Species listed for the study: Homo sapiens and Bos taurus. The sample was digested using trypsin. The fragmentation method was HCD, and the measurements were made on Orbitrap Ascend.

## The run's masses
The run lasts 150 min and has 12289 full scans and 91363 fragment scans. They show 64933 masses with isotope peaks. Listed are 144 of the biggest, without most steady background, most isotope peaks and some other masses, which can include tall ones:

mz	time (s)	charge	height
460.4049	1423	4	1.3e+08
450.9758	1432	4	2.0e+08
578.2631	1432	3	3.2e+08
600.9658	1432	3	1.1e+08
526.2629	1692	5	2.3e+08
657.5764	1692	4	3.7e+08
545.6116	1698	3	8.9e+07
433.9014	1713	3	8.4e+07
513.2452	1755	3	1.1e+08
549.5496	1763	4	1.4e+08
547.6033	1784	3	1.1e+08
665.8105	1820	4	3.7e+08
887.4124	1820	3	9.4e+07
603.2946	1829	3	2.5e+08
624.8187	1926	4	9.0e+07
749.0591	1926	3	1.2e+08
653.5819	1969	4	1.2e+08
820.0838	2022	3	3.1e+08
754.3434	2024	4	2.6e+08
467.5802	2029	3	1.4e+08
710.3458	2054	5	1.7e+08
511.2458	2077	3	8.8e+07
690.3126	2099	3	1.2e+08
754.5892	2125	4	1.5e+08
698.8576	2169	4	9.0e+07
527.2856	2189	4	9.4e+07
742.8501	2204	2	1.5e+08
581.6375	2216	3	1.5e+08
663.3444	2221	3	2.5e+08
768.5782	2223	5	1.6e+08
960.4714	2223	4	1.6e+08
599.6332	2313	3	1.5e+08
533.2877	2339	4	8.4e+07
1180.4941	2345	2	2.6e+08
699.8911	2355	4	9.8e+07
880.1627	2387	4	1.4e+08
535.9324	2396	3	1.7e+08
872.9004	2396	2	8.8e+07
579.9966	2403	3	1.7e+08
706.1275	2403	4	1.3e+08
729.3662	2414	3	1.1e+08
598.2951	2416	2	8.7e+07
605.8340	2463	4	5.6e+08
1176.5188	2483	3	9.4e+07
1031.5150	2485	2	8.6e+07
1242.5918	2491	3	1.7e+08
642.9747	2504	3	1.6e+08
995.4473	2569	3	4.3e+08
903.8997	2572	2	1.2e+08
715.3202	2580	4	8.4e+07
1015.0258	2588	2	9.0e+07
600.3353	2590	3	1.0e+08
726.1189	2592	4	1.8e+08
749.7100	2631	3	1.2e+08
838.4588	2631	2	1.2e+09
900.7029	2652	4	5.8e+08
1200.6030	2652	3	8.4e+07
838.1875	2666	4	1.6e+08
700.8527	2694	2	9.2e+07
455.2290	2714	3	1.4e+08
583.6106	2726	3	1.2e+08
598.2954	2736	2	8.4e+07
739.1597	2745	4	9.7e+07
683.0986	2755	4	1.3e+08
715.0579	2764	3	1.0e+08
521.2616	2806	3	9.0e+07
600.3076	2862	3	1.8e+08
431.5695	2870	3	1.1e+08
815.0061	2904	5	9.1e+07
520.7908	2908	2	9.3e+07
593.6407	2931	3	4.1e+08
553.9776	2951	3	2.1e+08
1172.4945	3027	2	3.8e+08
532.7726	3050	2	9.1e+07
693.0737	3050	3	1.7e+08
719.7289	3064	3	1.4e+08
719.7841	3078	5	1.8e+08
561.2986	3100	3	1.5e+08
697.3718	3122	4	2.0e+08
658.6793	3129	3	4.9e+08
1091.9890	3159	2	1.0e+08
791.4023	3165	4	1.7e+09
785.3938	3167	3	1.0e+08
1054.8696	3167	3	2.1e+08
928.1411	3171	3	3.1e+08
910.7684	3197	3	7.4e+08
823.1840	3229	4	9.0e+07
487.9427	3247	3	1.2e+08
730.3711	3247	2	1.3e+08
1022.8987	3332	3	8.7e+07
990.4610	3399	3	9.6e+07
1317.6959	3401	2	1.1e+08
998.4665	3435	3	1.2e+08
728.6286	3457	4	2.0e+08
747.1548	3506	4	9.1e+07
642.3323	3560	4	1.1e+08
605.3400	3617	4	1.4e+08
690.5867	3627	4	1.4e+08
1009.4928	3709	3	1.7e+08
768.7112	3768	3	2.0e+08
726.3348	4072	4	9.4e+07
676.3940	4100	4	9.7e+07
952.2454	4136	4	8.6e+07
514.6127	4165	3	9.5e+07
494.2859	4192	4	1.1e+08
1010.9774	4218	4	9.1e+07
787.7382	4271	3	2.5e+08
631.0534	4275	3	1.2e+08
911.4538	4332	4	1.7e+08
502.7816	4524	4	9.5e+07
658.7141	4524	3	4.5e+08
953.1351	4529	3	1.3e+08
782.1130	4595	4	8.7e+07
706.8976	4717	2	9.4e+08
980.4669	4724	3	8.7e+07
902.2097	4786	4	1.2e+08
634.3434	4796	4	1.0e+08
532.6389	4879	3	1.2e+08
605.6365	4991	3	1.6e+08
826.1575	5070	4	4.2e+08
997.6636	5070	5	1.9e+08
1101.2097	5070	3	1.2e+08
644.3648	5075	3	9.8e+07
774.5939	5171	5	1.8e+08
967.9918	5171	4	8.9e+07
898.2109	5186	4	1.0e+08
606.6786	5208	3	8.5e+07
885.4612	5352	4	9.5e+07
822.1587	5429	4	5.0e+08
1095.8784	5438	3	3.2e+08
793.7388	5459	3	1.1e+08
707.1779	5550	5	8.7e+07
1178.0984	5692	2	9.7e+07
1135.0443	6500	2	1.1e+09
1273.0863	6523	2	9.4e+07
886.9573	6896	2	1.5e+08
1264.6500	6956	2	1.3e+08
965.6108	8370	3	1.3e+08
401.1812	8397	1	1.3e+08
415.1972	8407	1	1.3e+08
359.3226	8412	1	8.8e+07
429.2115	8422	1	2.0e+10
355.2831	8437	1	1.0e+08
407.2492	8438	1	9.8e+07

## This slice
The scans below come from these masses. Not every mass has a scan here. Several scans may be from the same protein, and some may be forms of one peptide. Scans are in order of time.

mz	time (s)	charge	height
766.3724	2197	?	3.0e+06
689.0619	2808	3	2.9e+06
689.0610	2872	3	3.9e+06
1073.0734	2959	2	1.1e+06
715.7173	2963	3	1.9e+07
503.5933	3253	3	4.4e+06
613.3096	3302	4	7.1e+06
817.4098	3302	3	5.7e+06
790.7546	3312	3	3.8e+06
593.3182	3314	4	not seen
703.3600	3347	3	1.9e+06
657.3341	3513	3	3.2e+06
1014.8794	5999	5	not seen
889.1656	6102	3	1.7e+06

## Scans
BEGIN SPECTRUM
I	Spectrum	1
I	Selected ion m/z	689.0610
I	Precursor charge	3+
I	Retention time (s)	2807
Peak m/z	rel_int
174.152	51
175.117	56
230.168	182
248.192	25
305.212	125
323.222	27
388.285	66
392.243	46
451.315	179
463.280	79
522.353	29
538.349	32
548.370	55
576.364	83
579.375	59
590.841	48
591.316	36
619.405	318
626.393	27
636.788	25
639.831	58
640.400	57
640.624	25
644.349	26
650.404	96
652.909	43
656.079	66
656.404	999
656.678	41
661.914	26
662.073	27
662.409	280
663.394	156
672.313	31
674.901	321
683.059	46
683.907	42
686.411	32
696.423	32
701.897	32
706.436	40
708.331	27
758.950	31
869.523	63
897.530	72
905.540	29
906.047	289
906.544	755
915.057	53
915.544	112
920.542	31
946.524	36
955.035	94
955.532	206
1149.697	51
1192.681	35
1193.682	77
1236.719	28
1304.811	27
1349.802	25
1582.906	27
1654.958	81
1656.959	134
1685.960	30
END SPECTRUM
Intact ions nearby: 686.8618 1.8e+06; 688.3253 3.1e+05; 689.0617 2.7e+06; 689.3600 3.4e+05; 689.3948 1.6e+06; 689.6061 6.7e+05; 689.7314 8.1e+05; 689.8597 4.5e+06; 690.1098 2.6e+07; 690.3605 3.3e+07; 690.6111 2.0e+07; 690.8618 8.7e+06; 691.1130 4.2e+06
Assignment: (+304.21)-SALSPS(+79.97)K(+304.21)SPAK(+304.21)
Match confidence: 65%
Other contenders: (+304.21)-SALSPSK(+304.21)S(+79.97)PAK(+304.21) (30%)
Source protein: E3 SUMO-protein ligase RanBP2 (RANBP2, P49792) (or a close relative)
Peak assignments for the leading candidate: 451.315 is y1, 522.353 is y2, 619.405 is y3, 706.436 is y4, 701.897 is y7^2+, 392.243 is b1, 463.280 is b2, 576.364 is b3, 663.394 is b4, 1304.811 is y7-H3PO4, 652.909 is y7-H3PO4^2+, 696.423 is y8-H3PO4^2+, 674.901 is b8-H3PO4^2+, 758.950 is b10-H3PO4^2+, 548.370 is a3, 656.404 is prec-H3PO4^3+, 683.059 is prec-H2O^3+, 305.212 is tag ion

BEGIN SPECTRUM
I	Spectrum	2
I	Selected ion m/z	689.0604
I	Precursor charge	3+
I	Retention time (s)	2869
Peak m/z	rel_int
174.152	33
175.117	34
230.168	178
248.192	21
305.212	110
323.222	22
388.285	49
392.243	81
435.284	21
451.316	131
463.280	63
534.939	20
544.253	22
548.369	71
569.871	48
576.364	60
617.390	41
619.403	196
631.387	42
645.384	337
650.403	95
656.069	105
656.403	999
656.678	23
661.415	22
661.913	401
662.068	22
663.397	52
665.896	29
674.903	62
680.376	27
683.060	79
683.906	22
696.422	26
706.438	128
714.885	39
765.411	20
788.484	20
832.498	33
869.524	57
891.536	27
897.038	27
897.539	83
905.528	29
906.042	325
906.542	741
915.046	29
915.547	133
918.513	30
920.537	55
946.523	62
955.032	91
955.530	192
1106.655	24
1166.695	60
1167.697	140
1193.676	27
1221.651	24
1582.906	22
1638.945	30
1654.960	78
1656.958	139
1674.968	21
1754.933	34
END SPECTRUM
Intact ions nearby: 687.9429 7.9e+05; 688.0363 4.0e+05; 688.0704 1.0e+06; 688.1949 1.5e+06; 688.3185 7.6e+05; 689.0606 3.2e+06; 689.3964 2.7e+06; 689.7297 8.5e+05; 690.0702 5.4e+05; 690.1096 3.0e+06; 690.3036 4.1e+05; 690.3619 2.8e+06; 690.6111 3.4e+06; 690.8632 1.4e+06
Assignment: (+304.21)-SALS(+79.97)PSK(+304.21)SPAK(+304.21)
Match confidence: 95%
Source protein: E3 SUMO-protein ligase RanBP2 (RANBP2, P49792) (or a close relative)
Peak assignments: 451.316 is y1, 619.403 is y3, 706.438 is y4, 569.871 is y5^2+, 661.913 is y7^2+, 392.243 is b1, 463.280 is b2, 576.364 is b3, 680.376 is b7^2+, 696.422 is y8-H3PO4^2+, 788.484 is y10-H3PO4^2+, 645.384 is b4-H3PO4, 631.387 is b7-H3PO4^2+, 674.903 is b8-H3PO4^2+, 714.885 is b8-H2O^2+, 435.284 is a2, 548.369 is a3, 656.403 is prec-H3PO4^3+, 683.060 is prec-H2O^3+, 617.390 is PSK(+304.21) internal, 305.212 is tag ion

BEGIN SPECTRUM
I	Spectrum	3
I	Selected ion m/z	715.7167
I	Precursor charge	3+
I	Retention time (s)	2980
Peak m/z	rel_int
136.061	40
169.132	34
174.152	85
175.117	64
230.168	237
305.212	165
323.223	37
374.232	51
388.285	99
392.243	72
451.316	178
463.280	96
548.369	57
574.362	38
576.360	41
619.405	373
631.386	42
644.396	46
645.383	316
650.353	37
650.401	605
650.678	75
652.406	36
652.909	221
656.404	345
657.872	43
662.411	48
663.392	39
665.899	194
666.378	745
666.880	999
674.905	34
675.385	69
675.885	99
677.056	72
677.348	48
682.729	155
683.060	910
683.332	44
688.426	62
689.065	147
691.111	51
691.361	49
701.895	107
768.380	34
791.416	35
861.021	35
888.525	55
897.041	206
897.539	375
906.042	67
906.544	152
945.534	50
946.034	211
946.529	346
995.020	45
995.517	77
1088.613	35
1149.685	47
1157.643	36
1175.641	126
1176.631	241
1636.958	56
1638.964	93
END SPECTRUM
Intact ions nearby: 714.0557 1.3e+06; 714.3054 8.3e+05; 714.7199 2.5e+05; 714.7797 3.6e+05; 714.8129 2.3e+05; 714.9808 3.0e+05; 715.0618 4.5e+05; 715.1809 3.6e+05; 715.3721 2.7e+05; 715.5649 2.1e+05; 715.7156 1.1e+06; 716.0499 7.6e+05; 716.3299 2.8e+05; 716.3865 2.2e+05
Against scan 2, the neutral mass is about 79.97 Da heavier. The peaks in common include that scan's b1, b2, b3, y1 and y3. Shifted by that mass, divided by the ion's charge: that scan's y7^2+ to 701.895.
Assignment: (+304.21)-SALS(+79.97)PSK(+304.21)S(+79.97)PAK(+304.21)
Match confidence: 98%
Source protein: E3 SUMO-protein ligase RanBP2 (RANBP2, P49792) (or a close relative)
Peak assignments: 451.316 is y1, 619.405 is y3, 701.895 is y7^2+, 392.243 is b1, 463.280 is b2, 576.360 is b3, 688.426 is y4-H3PO4, 652.909 is y7-H3PO4^2+, 645.383 is b4-H3PO4, 631.386 is b7-H3PO4^2+, 548.369 is a3, 683.060 is prec-H3PO4^3+, 305.212 is tag ion

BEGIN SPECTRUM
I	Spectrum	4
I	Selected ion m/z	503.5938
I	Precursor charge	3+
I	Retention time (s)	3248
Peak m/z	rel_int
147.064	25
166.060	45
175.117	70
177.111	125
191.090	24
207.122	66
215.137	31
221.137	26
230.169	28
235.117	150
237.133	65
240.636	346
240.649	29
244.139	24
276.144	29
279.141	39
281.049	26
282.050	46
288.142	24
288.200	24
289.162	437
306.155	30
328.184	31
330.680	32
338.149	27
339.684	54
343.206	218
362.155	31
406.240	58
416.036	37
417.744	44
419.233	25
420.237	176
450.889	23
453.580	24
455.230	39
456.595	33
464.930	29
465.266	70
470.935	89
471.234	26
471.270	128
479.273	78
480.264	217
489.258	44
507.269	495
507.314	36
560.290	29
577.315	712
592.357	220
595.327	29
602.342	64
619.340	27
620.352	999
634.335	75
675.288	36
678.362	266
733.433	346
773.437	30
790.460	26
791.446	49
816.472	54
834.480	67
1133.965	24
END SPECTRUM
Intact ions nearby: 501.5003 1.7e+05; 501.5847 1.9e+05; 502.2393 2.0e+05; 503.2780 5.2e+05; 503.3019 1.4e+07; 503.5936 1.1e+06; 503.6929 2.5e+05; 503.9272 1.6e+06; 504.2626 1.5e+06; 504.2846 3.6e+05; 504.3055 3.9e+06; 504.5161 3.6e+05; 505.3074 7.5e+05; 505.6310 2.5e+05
Assignment: (+304.21)-DSLITPHVS(+79.97)R
Match confidence: 99%
Source protein: E3 SUMO-protein ligase RanBP2 (RANBP2, P49792) (or a close relative)
Peak assignments: 175.117 is y1, 675.288 is y5, 338.149 is y5^2+, 420.237 is b1, 507.269 is b2, 620.352 is b3, 733.433 is b4, 834.480 is b5, 244.139 is y2-H3PO4, 343.206 is y3-H3PO4, 480.264 is y4-H3PO4, 240.636 is y4-H3PO4^2+, 577.315 is y5-H3PO4, 289.162 is y5-H3PO4^2+, 678.362 is y6-H3PO4, 339.684 is y6-H3PO4^2+, 791.446 is y7-H3PO4, 489.258 is b2-H2O, 602.342 is b3-H2O, 816.472 is b5-H2O, 479.273 is a2, 592.357 is a3, 470.935 is prec-H3PO4^3+, 207.122 is PH-CO internal, 215.137 is IT internal, 235.117 is PH internal, 237.133 is HV internal, 471.270 is prec-H3PO4^3+ 13C

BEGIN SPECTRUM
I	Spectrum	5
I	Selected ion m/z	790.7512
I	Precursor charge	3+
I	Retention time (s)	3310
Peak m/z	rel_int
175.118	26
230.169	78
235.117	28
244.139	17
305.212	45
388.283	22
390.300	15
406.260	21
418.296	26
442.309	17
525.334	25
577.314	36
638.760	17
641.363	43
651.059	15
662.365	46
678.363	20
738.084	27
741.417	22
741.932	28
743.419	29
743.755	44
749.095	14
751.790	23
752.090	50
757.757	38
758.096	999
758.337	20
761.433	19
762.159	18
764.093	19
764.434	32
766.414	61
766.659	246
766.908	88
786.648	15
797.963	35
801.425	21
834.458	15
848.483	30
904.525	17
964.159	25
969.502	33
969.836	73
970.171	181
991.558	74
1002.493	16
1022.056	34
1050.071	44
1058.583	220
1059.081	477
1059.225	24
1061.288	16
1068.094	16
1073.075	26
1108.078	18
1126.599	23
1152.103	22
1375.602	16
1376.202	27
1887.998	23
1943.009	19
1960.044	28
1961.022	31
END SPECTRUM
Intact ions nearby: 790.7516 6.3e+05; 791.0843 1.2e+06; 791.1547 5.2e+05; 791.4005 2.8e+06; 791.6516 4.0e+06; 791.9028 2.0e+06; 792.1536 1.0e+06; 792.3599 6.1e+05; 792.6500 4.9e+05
Assignment: (+304.21)-TAQEK(+304.21)DSLITPHVS(+79.97)R
Match confidence: 95%
Source protein: E3 SUMO-protein ligase RanBP2 (RANBP2, P49792) (or a close relative)
Peak assignments: 175.118 is y1, 406.260 is b1, 641.363 is b6^2+, 741.417 is b8^2+, 797.963 is b9^2+, 848.483 is b10^2+, 244.139 is y2-H3PO4, 577.314 is y5-H3PO4, 678.363 is y6-H3PO4, 758.337 is y6-H2O, 904.525 is y8-H3PO4, 991.558 is y9-H3PO4, 834.458 is y12-H3PO4^2+, 758.096 is prec-H3PO4^3+, 305.212 is tag ion

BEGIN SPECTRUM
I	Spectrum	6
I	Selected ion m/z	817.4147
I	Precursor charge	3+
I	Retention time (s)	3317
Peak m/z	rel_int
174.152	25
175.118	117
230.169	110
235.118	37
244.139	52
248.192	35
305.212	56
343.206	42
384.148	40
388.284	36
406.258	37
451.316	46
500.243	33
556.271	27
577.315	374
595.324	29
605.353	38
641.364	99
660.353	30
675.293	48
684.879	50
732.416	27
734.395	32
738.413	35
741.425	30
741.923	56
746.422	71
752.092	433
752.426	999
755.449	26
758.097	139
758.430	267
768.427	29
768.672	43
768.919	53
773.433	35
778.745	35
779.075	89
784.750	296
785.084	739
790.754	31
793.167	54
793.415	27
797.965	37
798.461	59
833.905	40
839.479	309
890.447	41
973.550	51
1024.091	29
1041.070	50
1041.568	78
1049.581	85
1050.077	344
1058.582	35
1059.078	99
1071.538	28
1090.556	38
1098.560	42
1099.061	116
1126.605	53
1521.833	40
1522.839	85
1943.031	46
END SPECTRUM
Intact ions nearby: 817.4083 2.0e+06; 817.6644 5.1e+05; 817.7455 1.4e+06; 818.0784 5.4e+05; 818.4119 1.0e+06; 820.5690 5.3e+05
Relative to scan 5, the neutral mass is about 79.99 Da heavier. Shared peaks include scan 5's b1, b6^2+, b8^2+, b9^2+ and y1.
Assignment: (+304.21)-TAQEK(+304.21)DSLIT(+79.97)PHVS(+79.97)R
Match confidence: 98%
Source protein: E3 SUMO-protein ligase RanBP2 (RANBP2, P49792) (or a close relative)
Peak assignments: 175.118 is y1, 675.293 is y5, 406.258 is b1, 605.353 is b3, 734.395 is b4, 641.364 is b6^2+, 684.879 is b7^2+, 741.425 is b8^2+, 797.965 is b9^2+, 244.139 is y2-H3PO4, 343.206 is y3-H3PO4, 577.315 is y5-H3PO4, 732.416 is b8-H2O^2+, 839.479 is b10-H3PO4^2+, 784.750 is prec-H3PO4^3+, 305.212 is tag ion, 785.084 is prec-H3PO4^3+ 13C, 798.461 is b9^2+ 13C

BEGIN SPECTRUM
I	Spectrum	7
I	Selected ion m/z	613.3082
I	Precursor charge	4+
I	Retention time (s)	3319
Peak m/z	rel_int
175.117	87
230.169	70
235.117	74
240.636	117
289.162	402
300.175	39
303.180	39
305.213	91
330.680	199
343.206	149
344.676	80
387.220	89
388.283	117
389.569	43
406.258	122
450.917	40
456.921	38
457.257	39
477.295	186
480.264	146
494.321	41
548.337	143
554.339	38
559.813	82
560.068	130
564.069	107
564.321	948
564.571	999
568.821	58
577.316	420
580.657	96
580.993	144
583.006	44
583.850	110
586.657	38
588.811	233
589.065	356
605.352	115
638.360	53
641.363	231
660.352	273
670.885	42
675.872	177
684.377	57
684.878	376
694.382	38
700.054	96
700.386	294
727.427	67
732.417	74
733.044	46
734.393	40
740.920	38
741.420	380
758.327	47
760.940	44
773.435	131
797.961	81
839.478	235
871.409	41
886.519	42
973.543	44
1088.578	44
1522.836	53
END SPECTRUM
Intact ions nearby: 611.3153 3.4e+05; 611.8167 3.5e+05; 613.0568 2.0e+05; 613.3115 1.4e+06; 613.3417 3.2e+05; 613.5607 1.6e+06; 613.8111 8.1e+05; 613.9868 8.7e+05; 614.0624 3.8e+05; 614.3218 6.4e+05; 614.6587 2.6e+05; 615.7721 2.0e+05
The same neutral mass as scan 6, at another charge and at about the same time. The peaks in common include that scan's b1, b3, b4, b6^2+, b7^2+, b8^2+, b9^2+ and y1.
Assignment: (+304.21)-TAQEK(+304.21)DSLIT(+79.97)PHVS(+79.97)R
Match confidence: 99%
Source protein: E3 SUMO-protein ligase RanBP2 (RANBP2, P49792) (or a close relative)
Peak assignments: 175.117 is y1, 406.258 is b1, 477.295 is b2, 605.352 is b3, 734.393 is b4, 583.850 is b5^2+, 641.363 is b6^2+, 684.878 is b7^2+, 741.420 is b8^2+, 797.961 is b9^2+, 343.206 is y3-H3PO4, 480.264 is y4-H3PO4, 240.636 is y4-H3PO4^2+, 577.316 is y5-H3PO4, 289.162 is y5-H3PO4^2+, 758.327 is y6-H3PO4, 871.409 is y7-H3PO4, 675.872 is b7-H2O^2+, 732.417 is b8-H2O^2+, 839.478 is b10-H3PO4^2+, 588.811 is prec-H3PO4^4+, 235.117 is PH internal, 305.213 is tag ion, 589.065 is prec-H3PO4^4+ 13C

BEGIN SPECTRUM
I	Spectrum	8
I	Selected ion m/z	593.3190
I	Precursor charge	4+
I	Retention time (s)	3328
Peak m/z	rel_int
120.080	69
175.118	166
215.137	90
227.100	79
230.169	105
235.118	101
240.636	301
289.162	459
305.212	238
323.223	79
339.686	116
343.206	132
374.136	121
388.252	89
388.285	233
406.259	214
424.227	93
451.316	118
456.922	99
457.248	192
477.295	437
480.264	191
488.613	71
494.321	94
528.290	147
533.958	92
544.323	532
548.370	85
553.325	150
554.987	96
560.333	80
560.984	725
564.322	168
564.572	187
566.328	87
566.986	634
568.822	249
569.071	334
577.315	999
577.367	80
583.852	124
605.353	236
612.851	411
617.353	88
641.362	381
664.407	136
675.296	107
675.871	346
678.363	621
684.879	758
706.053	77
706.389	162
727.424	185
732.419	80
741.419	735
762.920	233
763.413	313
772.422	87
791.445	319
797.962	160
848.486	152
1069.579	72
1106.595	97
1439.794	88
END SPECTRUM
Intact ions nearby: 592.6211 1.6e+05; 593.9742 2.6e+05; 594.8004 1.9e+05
The same neutral mass as scan 5, at another charge and at about the same time. Shared peaks include that scan's b1, b6^2+, b8^2+, b9^2+, b10^2+ and y1.
Assignment: (+304.21)-TAQEK(+304.21)DSLITPHVS(+79.97)R
Match confidence: 99%
Source protein: E3 SUMO-protein ligase RanBP2 (RANBP2, P49792) (or a close relative)
Peak assignments: 175.118 is y1, 675.296 is y5, 406.259 is b1, 477.295 is b2, 605.353 is b3, 583.852 is b5^2+, 641.362 is b6^2+, 684.879 is b7^2+, 741.419 is b8^2+, 797.962 is b9^2+, 848.486 is b10^2+, 343.206 is y3-H3PO4, 480.264 is y4-H3PO4, 240.636 is y4-H3PO4^2+, 577.315 is y5-H3PO4, 289.162 is y5-H3PO4^2+, 678.363 is y6-H3PO4, 339.686 is y6-H3PO4^2+, 791.445 is y7-H3PO4, 1106.595 is y10-H3PO4, 675.871 is b7-H2O^2+, 732.419 is b8-H2O^2+, 568.822 is prec-H3PO4^4+, 215.137 is IT internal, 235.118 is PH internal, 305.212 is tag ion, 569.071 is prec-H3PO4^4+ 13C

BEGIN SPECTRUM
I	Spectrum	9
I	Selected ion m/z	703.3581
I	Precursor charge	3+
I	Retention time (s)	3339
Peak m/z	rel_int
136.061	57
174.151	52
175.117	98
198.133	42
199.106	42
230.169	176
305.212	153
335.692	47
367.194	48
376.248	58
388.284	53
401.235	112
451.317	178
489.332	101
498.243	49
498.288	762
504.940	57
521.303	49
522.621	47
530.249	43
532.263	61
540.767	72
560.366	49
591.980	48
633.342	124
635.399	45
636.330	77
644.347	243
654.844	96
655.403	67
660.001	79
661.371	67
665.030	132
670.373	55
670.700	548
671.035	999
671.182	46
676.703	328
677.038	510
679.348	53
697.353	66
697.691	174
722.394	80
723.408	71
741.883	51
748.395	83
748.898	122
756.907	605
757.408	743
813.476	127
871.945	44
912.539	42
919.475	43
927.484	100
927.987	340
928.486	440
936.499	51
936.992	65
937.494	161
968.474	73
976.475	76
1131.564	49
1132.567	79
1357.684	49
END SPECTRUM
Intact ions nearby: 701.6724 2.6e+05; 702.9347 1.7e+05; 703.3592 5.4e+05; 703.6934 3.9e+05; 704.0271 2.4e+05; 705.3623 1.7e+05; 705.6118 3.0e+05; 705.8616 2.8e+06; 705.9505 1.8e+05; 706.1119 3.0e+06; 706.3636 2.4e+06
Assignment: (+304.21)-LHDSSGS(+79.97)QVGTGFK(+304.21)
Match confidence: 50%
Other contenders: (+304.21)-LHDSS(+79.97)GSQVGTGFK(+304.21) (35%); (+304.21)-LHDS(+79.97)SGSQVGTGFK(+304.21) (5%)
Source protein: E3 SUMO-protein ligase RanBP2 (RANBP2, P49792)
Peak assignments for the leading candidate: 451.317 is y1, 655.403 is y3, 813.476 is y5, 912.539 is y6, 670.373 is b3, 335.692 is b3^2+, 757.408 is b4, 670.700 is prec-H3PO4^3+, 697.353 is prec-H2O^3+, 305.212 is tag ion, 671.035 is prec-H3PO4^3+ 13C

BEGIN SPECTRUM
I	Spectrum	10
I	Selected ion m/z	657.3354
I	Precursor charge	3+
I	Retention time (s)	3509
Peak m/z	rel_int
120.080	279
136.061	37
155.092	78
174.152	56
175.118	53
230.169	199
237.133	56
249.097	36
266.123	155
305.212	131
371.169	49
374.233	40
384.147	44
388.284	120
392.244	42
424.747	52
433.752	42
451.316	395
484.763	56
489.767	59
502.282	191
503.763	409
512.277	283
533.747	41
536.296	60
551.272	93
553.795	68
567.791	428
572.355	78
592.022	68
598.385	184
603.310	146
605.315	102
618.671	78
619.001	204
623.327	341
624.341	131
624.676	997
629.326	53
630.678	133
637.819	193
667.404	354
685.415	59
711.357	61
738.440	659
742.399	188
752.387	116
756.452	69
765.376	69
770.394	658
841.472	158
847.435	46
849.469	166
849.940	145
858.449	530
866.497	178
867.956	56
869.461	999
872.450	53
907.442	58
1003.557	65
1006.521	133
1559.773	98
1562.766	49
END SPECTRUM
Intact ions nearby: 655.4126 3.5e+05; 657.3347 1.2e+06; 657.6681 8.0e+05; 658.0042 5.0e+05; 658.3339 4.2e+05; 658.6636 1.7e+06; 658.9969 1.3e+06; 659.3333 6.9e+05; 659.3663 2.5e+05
Assignment: (+304.21)-SGSSFVHQAS(+79.97)FK(+304.21)
Match confidence: 99%
Source protein: E3 SUMO-protein ligase RanBP2 (RANBP2, P49792)
Peak assignments: 451.316 is y1, 598.385 is y2, 765.376 is y3, 551.272 is y6^2+, 392.244 is b1, 536.296 is b3, 623.327 is b4, 770.394 is b5, 869.461 is b6, 1006.521 is b7, 503.763 is b7^2+, 567.791 is b8^2+, 603.310 is b9^2+, 667.404 is y3-H3PO4, 738.440 is y4-H3PO4, 866.497 is y5-H3PO4, 433.752 is y5-H3PO4^2+, 1003.557 is y6-H3PO4, 502.282 is y6-H3PO4^2+, 605.315 is b4-H2O, 752.387 is b5-H2O, 637.819 is b10-H3PO4^2+, 711.357 is b11-H3PO4^2+, 742.399 is a5, 841.472 is a6, 624.676 is prec-H3PO4^3+, 237.133 is VH internal, 266.123 is HQ internal, 120.080 is F immonium, 305.212 is tag ion

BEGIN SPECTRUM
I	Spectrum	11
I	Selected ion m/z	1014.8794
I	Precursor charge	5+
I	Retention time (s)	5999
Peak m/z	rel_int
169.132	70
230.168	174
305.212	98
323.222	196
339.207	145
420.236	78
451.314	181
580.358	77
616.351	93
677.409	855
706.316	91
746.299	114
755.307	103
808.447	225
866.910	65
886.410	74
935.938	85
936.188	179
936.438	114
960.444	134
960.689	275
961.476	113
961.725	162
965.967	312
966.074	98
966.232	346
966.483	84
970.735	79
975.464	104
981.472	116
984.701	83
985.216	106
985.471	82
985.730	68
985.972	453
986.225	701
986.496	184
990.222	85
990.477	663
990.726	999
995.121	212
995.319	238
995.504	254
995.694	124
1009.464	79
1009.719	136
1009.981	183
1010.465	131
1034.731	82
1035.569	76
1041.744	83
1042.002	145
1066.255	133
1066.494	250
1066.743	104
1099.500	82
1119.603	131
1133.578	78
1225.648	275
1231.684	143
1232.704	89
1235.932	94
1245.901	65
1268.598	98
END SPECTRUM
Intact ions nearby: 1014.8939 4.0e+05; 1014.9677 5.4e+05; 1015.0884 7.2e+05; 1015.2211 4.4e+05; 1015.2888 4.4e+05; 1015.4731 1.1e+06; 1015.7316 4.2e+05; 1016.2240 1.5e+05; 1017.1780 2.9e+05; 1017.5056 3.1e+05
Assignment: (+304.21)-AN(+0.98)T(+79.97)SGDFEK(+304.21)DDDAYK(+304.21)TEDSDDIHFEPVVQMPEK(+304.21)
Match confidence: 25%
Other contenders: (+304.21)-ANTS(+79.97)GDFEK(+304.21)DDDAYK(+304.21)TEDSDDIHFEPVVQMPEK(+304.21) at M+1 (15%); (+304.21)-ANT(+79.97)SGDFEK(+304.21)DDDAYK(+304.21)TEDSDDIHFEPVVQMPEK(+304.21) at M+1 (10%)
Source protein: E3 SUMO-protein ligase RanBP2 (RANBP2, P49792) (or a close relative), if the peptide is right
Peak assignments for the leading candidate: 451.314 is y1, 580.358 is y2, 677.409 is y3, 339.207 is y3^2+, 808.447 is y4, 1035.569 is y6, 1231.684 is y8, 616.351 is y8^2+, 305.212 is tag ion

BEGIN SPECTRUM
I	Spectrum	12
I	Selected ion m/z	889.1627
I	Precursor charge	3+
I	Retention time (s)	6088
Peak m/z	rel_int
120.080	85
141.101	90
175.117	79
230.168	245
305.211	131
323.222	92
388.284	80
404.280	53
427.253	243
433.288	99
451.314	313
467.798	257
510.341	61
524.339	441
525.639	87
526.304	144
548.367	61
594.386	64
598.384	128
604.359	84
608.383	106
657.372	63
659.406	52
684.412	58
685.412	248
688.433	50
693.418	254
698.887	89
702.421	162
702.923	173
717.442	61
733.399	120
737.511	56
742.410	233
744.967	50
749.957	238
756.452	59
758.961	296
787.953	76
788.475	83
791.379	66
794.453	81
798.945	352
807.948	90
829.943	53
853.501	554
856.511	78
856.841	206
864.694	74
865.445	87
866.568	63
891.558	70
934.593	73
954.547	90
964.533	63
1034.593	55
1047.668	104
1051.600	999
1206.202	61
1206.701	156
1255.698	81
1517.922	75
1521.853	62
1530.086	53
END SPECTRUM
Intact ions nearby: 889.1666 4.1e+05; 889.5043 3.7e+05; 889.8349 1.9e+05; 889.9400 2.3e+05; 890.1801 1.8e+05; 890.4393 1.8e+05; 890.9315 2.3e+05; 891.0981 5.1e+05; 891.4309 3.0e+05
Assignment: (+304.21)-K(+304.21)QS(+79.97)LPATSIPTPASFK(+304.21)
Match confidence: 99%
Source protein: E3 SUMO-protein ligase RanBP2 (RANBP2, P49792)
Peak assignments: 451.314 is y1, 598.384 is y2, 685.412 is y3, 756.452 is y4, 853.501 is y5, 427.253 is y5^2+, 954.547 is y6, 1051.600 is y7, 526.304 is y7^2+, 737.511 is b1, 433.288 is b2^2+, 657.372 is b6^2+, 807.948 is b9^2+, 934.593 is b3-H3PO4, 467.798 is b3-H3PO4^2+, 1047.668 is b4-H3PO4, 524.339 is b4-H3PO4^2+, 608.383 is b6-H3PO4^2+, 698.887 is b7-H2O^2+, 702.421 is b8-H3PO4^2+, 742.410 is b8-H2O^2+, 758.961 is b9-H3PO4^2+, 798.945 is b9-H2O^2+, 856.511 is prec-H3PO4^3+, 120.080 is F immonium, 305.211 is tag ion, 702.923 is b8-H3PO4^2+ 13C, 856.841 is prec-H3PO4^3+ 13C

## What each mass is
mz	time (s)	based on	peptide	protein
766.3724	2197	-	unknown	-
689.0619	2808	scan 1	(+304.21)-SALSPS(+79.97)K(+304.21)SPAK(+304.21) (site uncertain)	RANBP2 (or a close relative)
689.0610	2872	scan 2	(+304.21)-SALS(+79.97)PSK(+304.21)SPAK(+304.21)	RANBP2 (or a close relative)
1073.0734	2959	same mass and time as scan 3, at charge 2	(+304.21)-SALS(+79.97)PSK(+304.21)S(+79.97)PAK(+304.21)	RANBP2 (or a close relative)
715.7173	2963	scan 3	(+304.21)-SALS(+79.97)PSK(+304.21)S(+79.97)PAK(+304.21)	RANBP2 (or a close relative)
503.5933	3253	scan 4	(+304.21)-DSLITPHVS(+79.97)R	RANBP2 (or a close relative)
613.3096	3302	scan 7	(+304.21)-TAQEK(+304.21)DSLIT(+79.97)PHVS(+79.97)R	RANBP2 (or a close relative)
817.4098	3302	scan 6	(+304.21)-TAQEK(+304.21)DSLIT(+79.97)PHVS(+79.97)R	RANBP2 (or a close relative)
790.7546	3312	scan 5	(+304.21)-TAQEK(+304.21)DSLITPHVS(+79.97)R	RANBP2 (or a close relative)
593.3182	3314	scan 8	(+304.21)-TAQEK(+304.21)DSLITPHVS(+79.97)R	RANBP2 (or a close relative)
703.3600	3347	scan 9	(+304.21)-LHDSSGS(+79.97)QVGTGFK(+304.21) (site uncertain)	RANBP2
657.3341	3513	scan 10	(+304.21)-SGSSFVHQAS(+79.97)FK(+304.21)	RANBP2
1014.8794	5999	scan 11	(+304.21)-AN(+0.98)T(+79.97)SGDFEK(+304.21)DDDAYK(+304.21)TEDSDDIHFEPVVQMPEK(+304.21) (only a guess)	RANBP2 (or a close relative), if the peptide is right
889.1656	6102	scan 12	(+304.21)-K(+304.21)QS(+79.97)LPATSIPTPASFK(+304.21)	RANBP2

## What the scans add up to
- Scans 1, 2, 3, 4, 5, 6, 7, 8, 9, 10 and 12: 6 peptides of E3 SUMO-protein ligase RanBP2 (RANBP2, P49792). These scans cover residues 1447-1458, 1507-1522, 1829-1842, 2273-2283 and 2441-2455 of its 3224 residues. 3 of the peptides could also come from a close relative. Scan 11 may belong here too.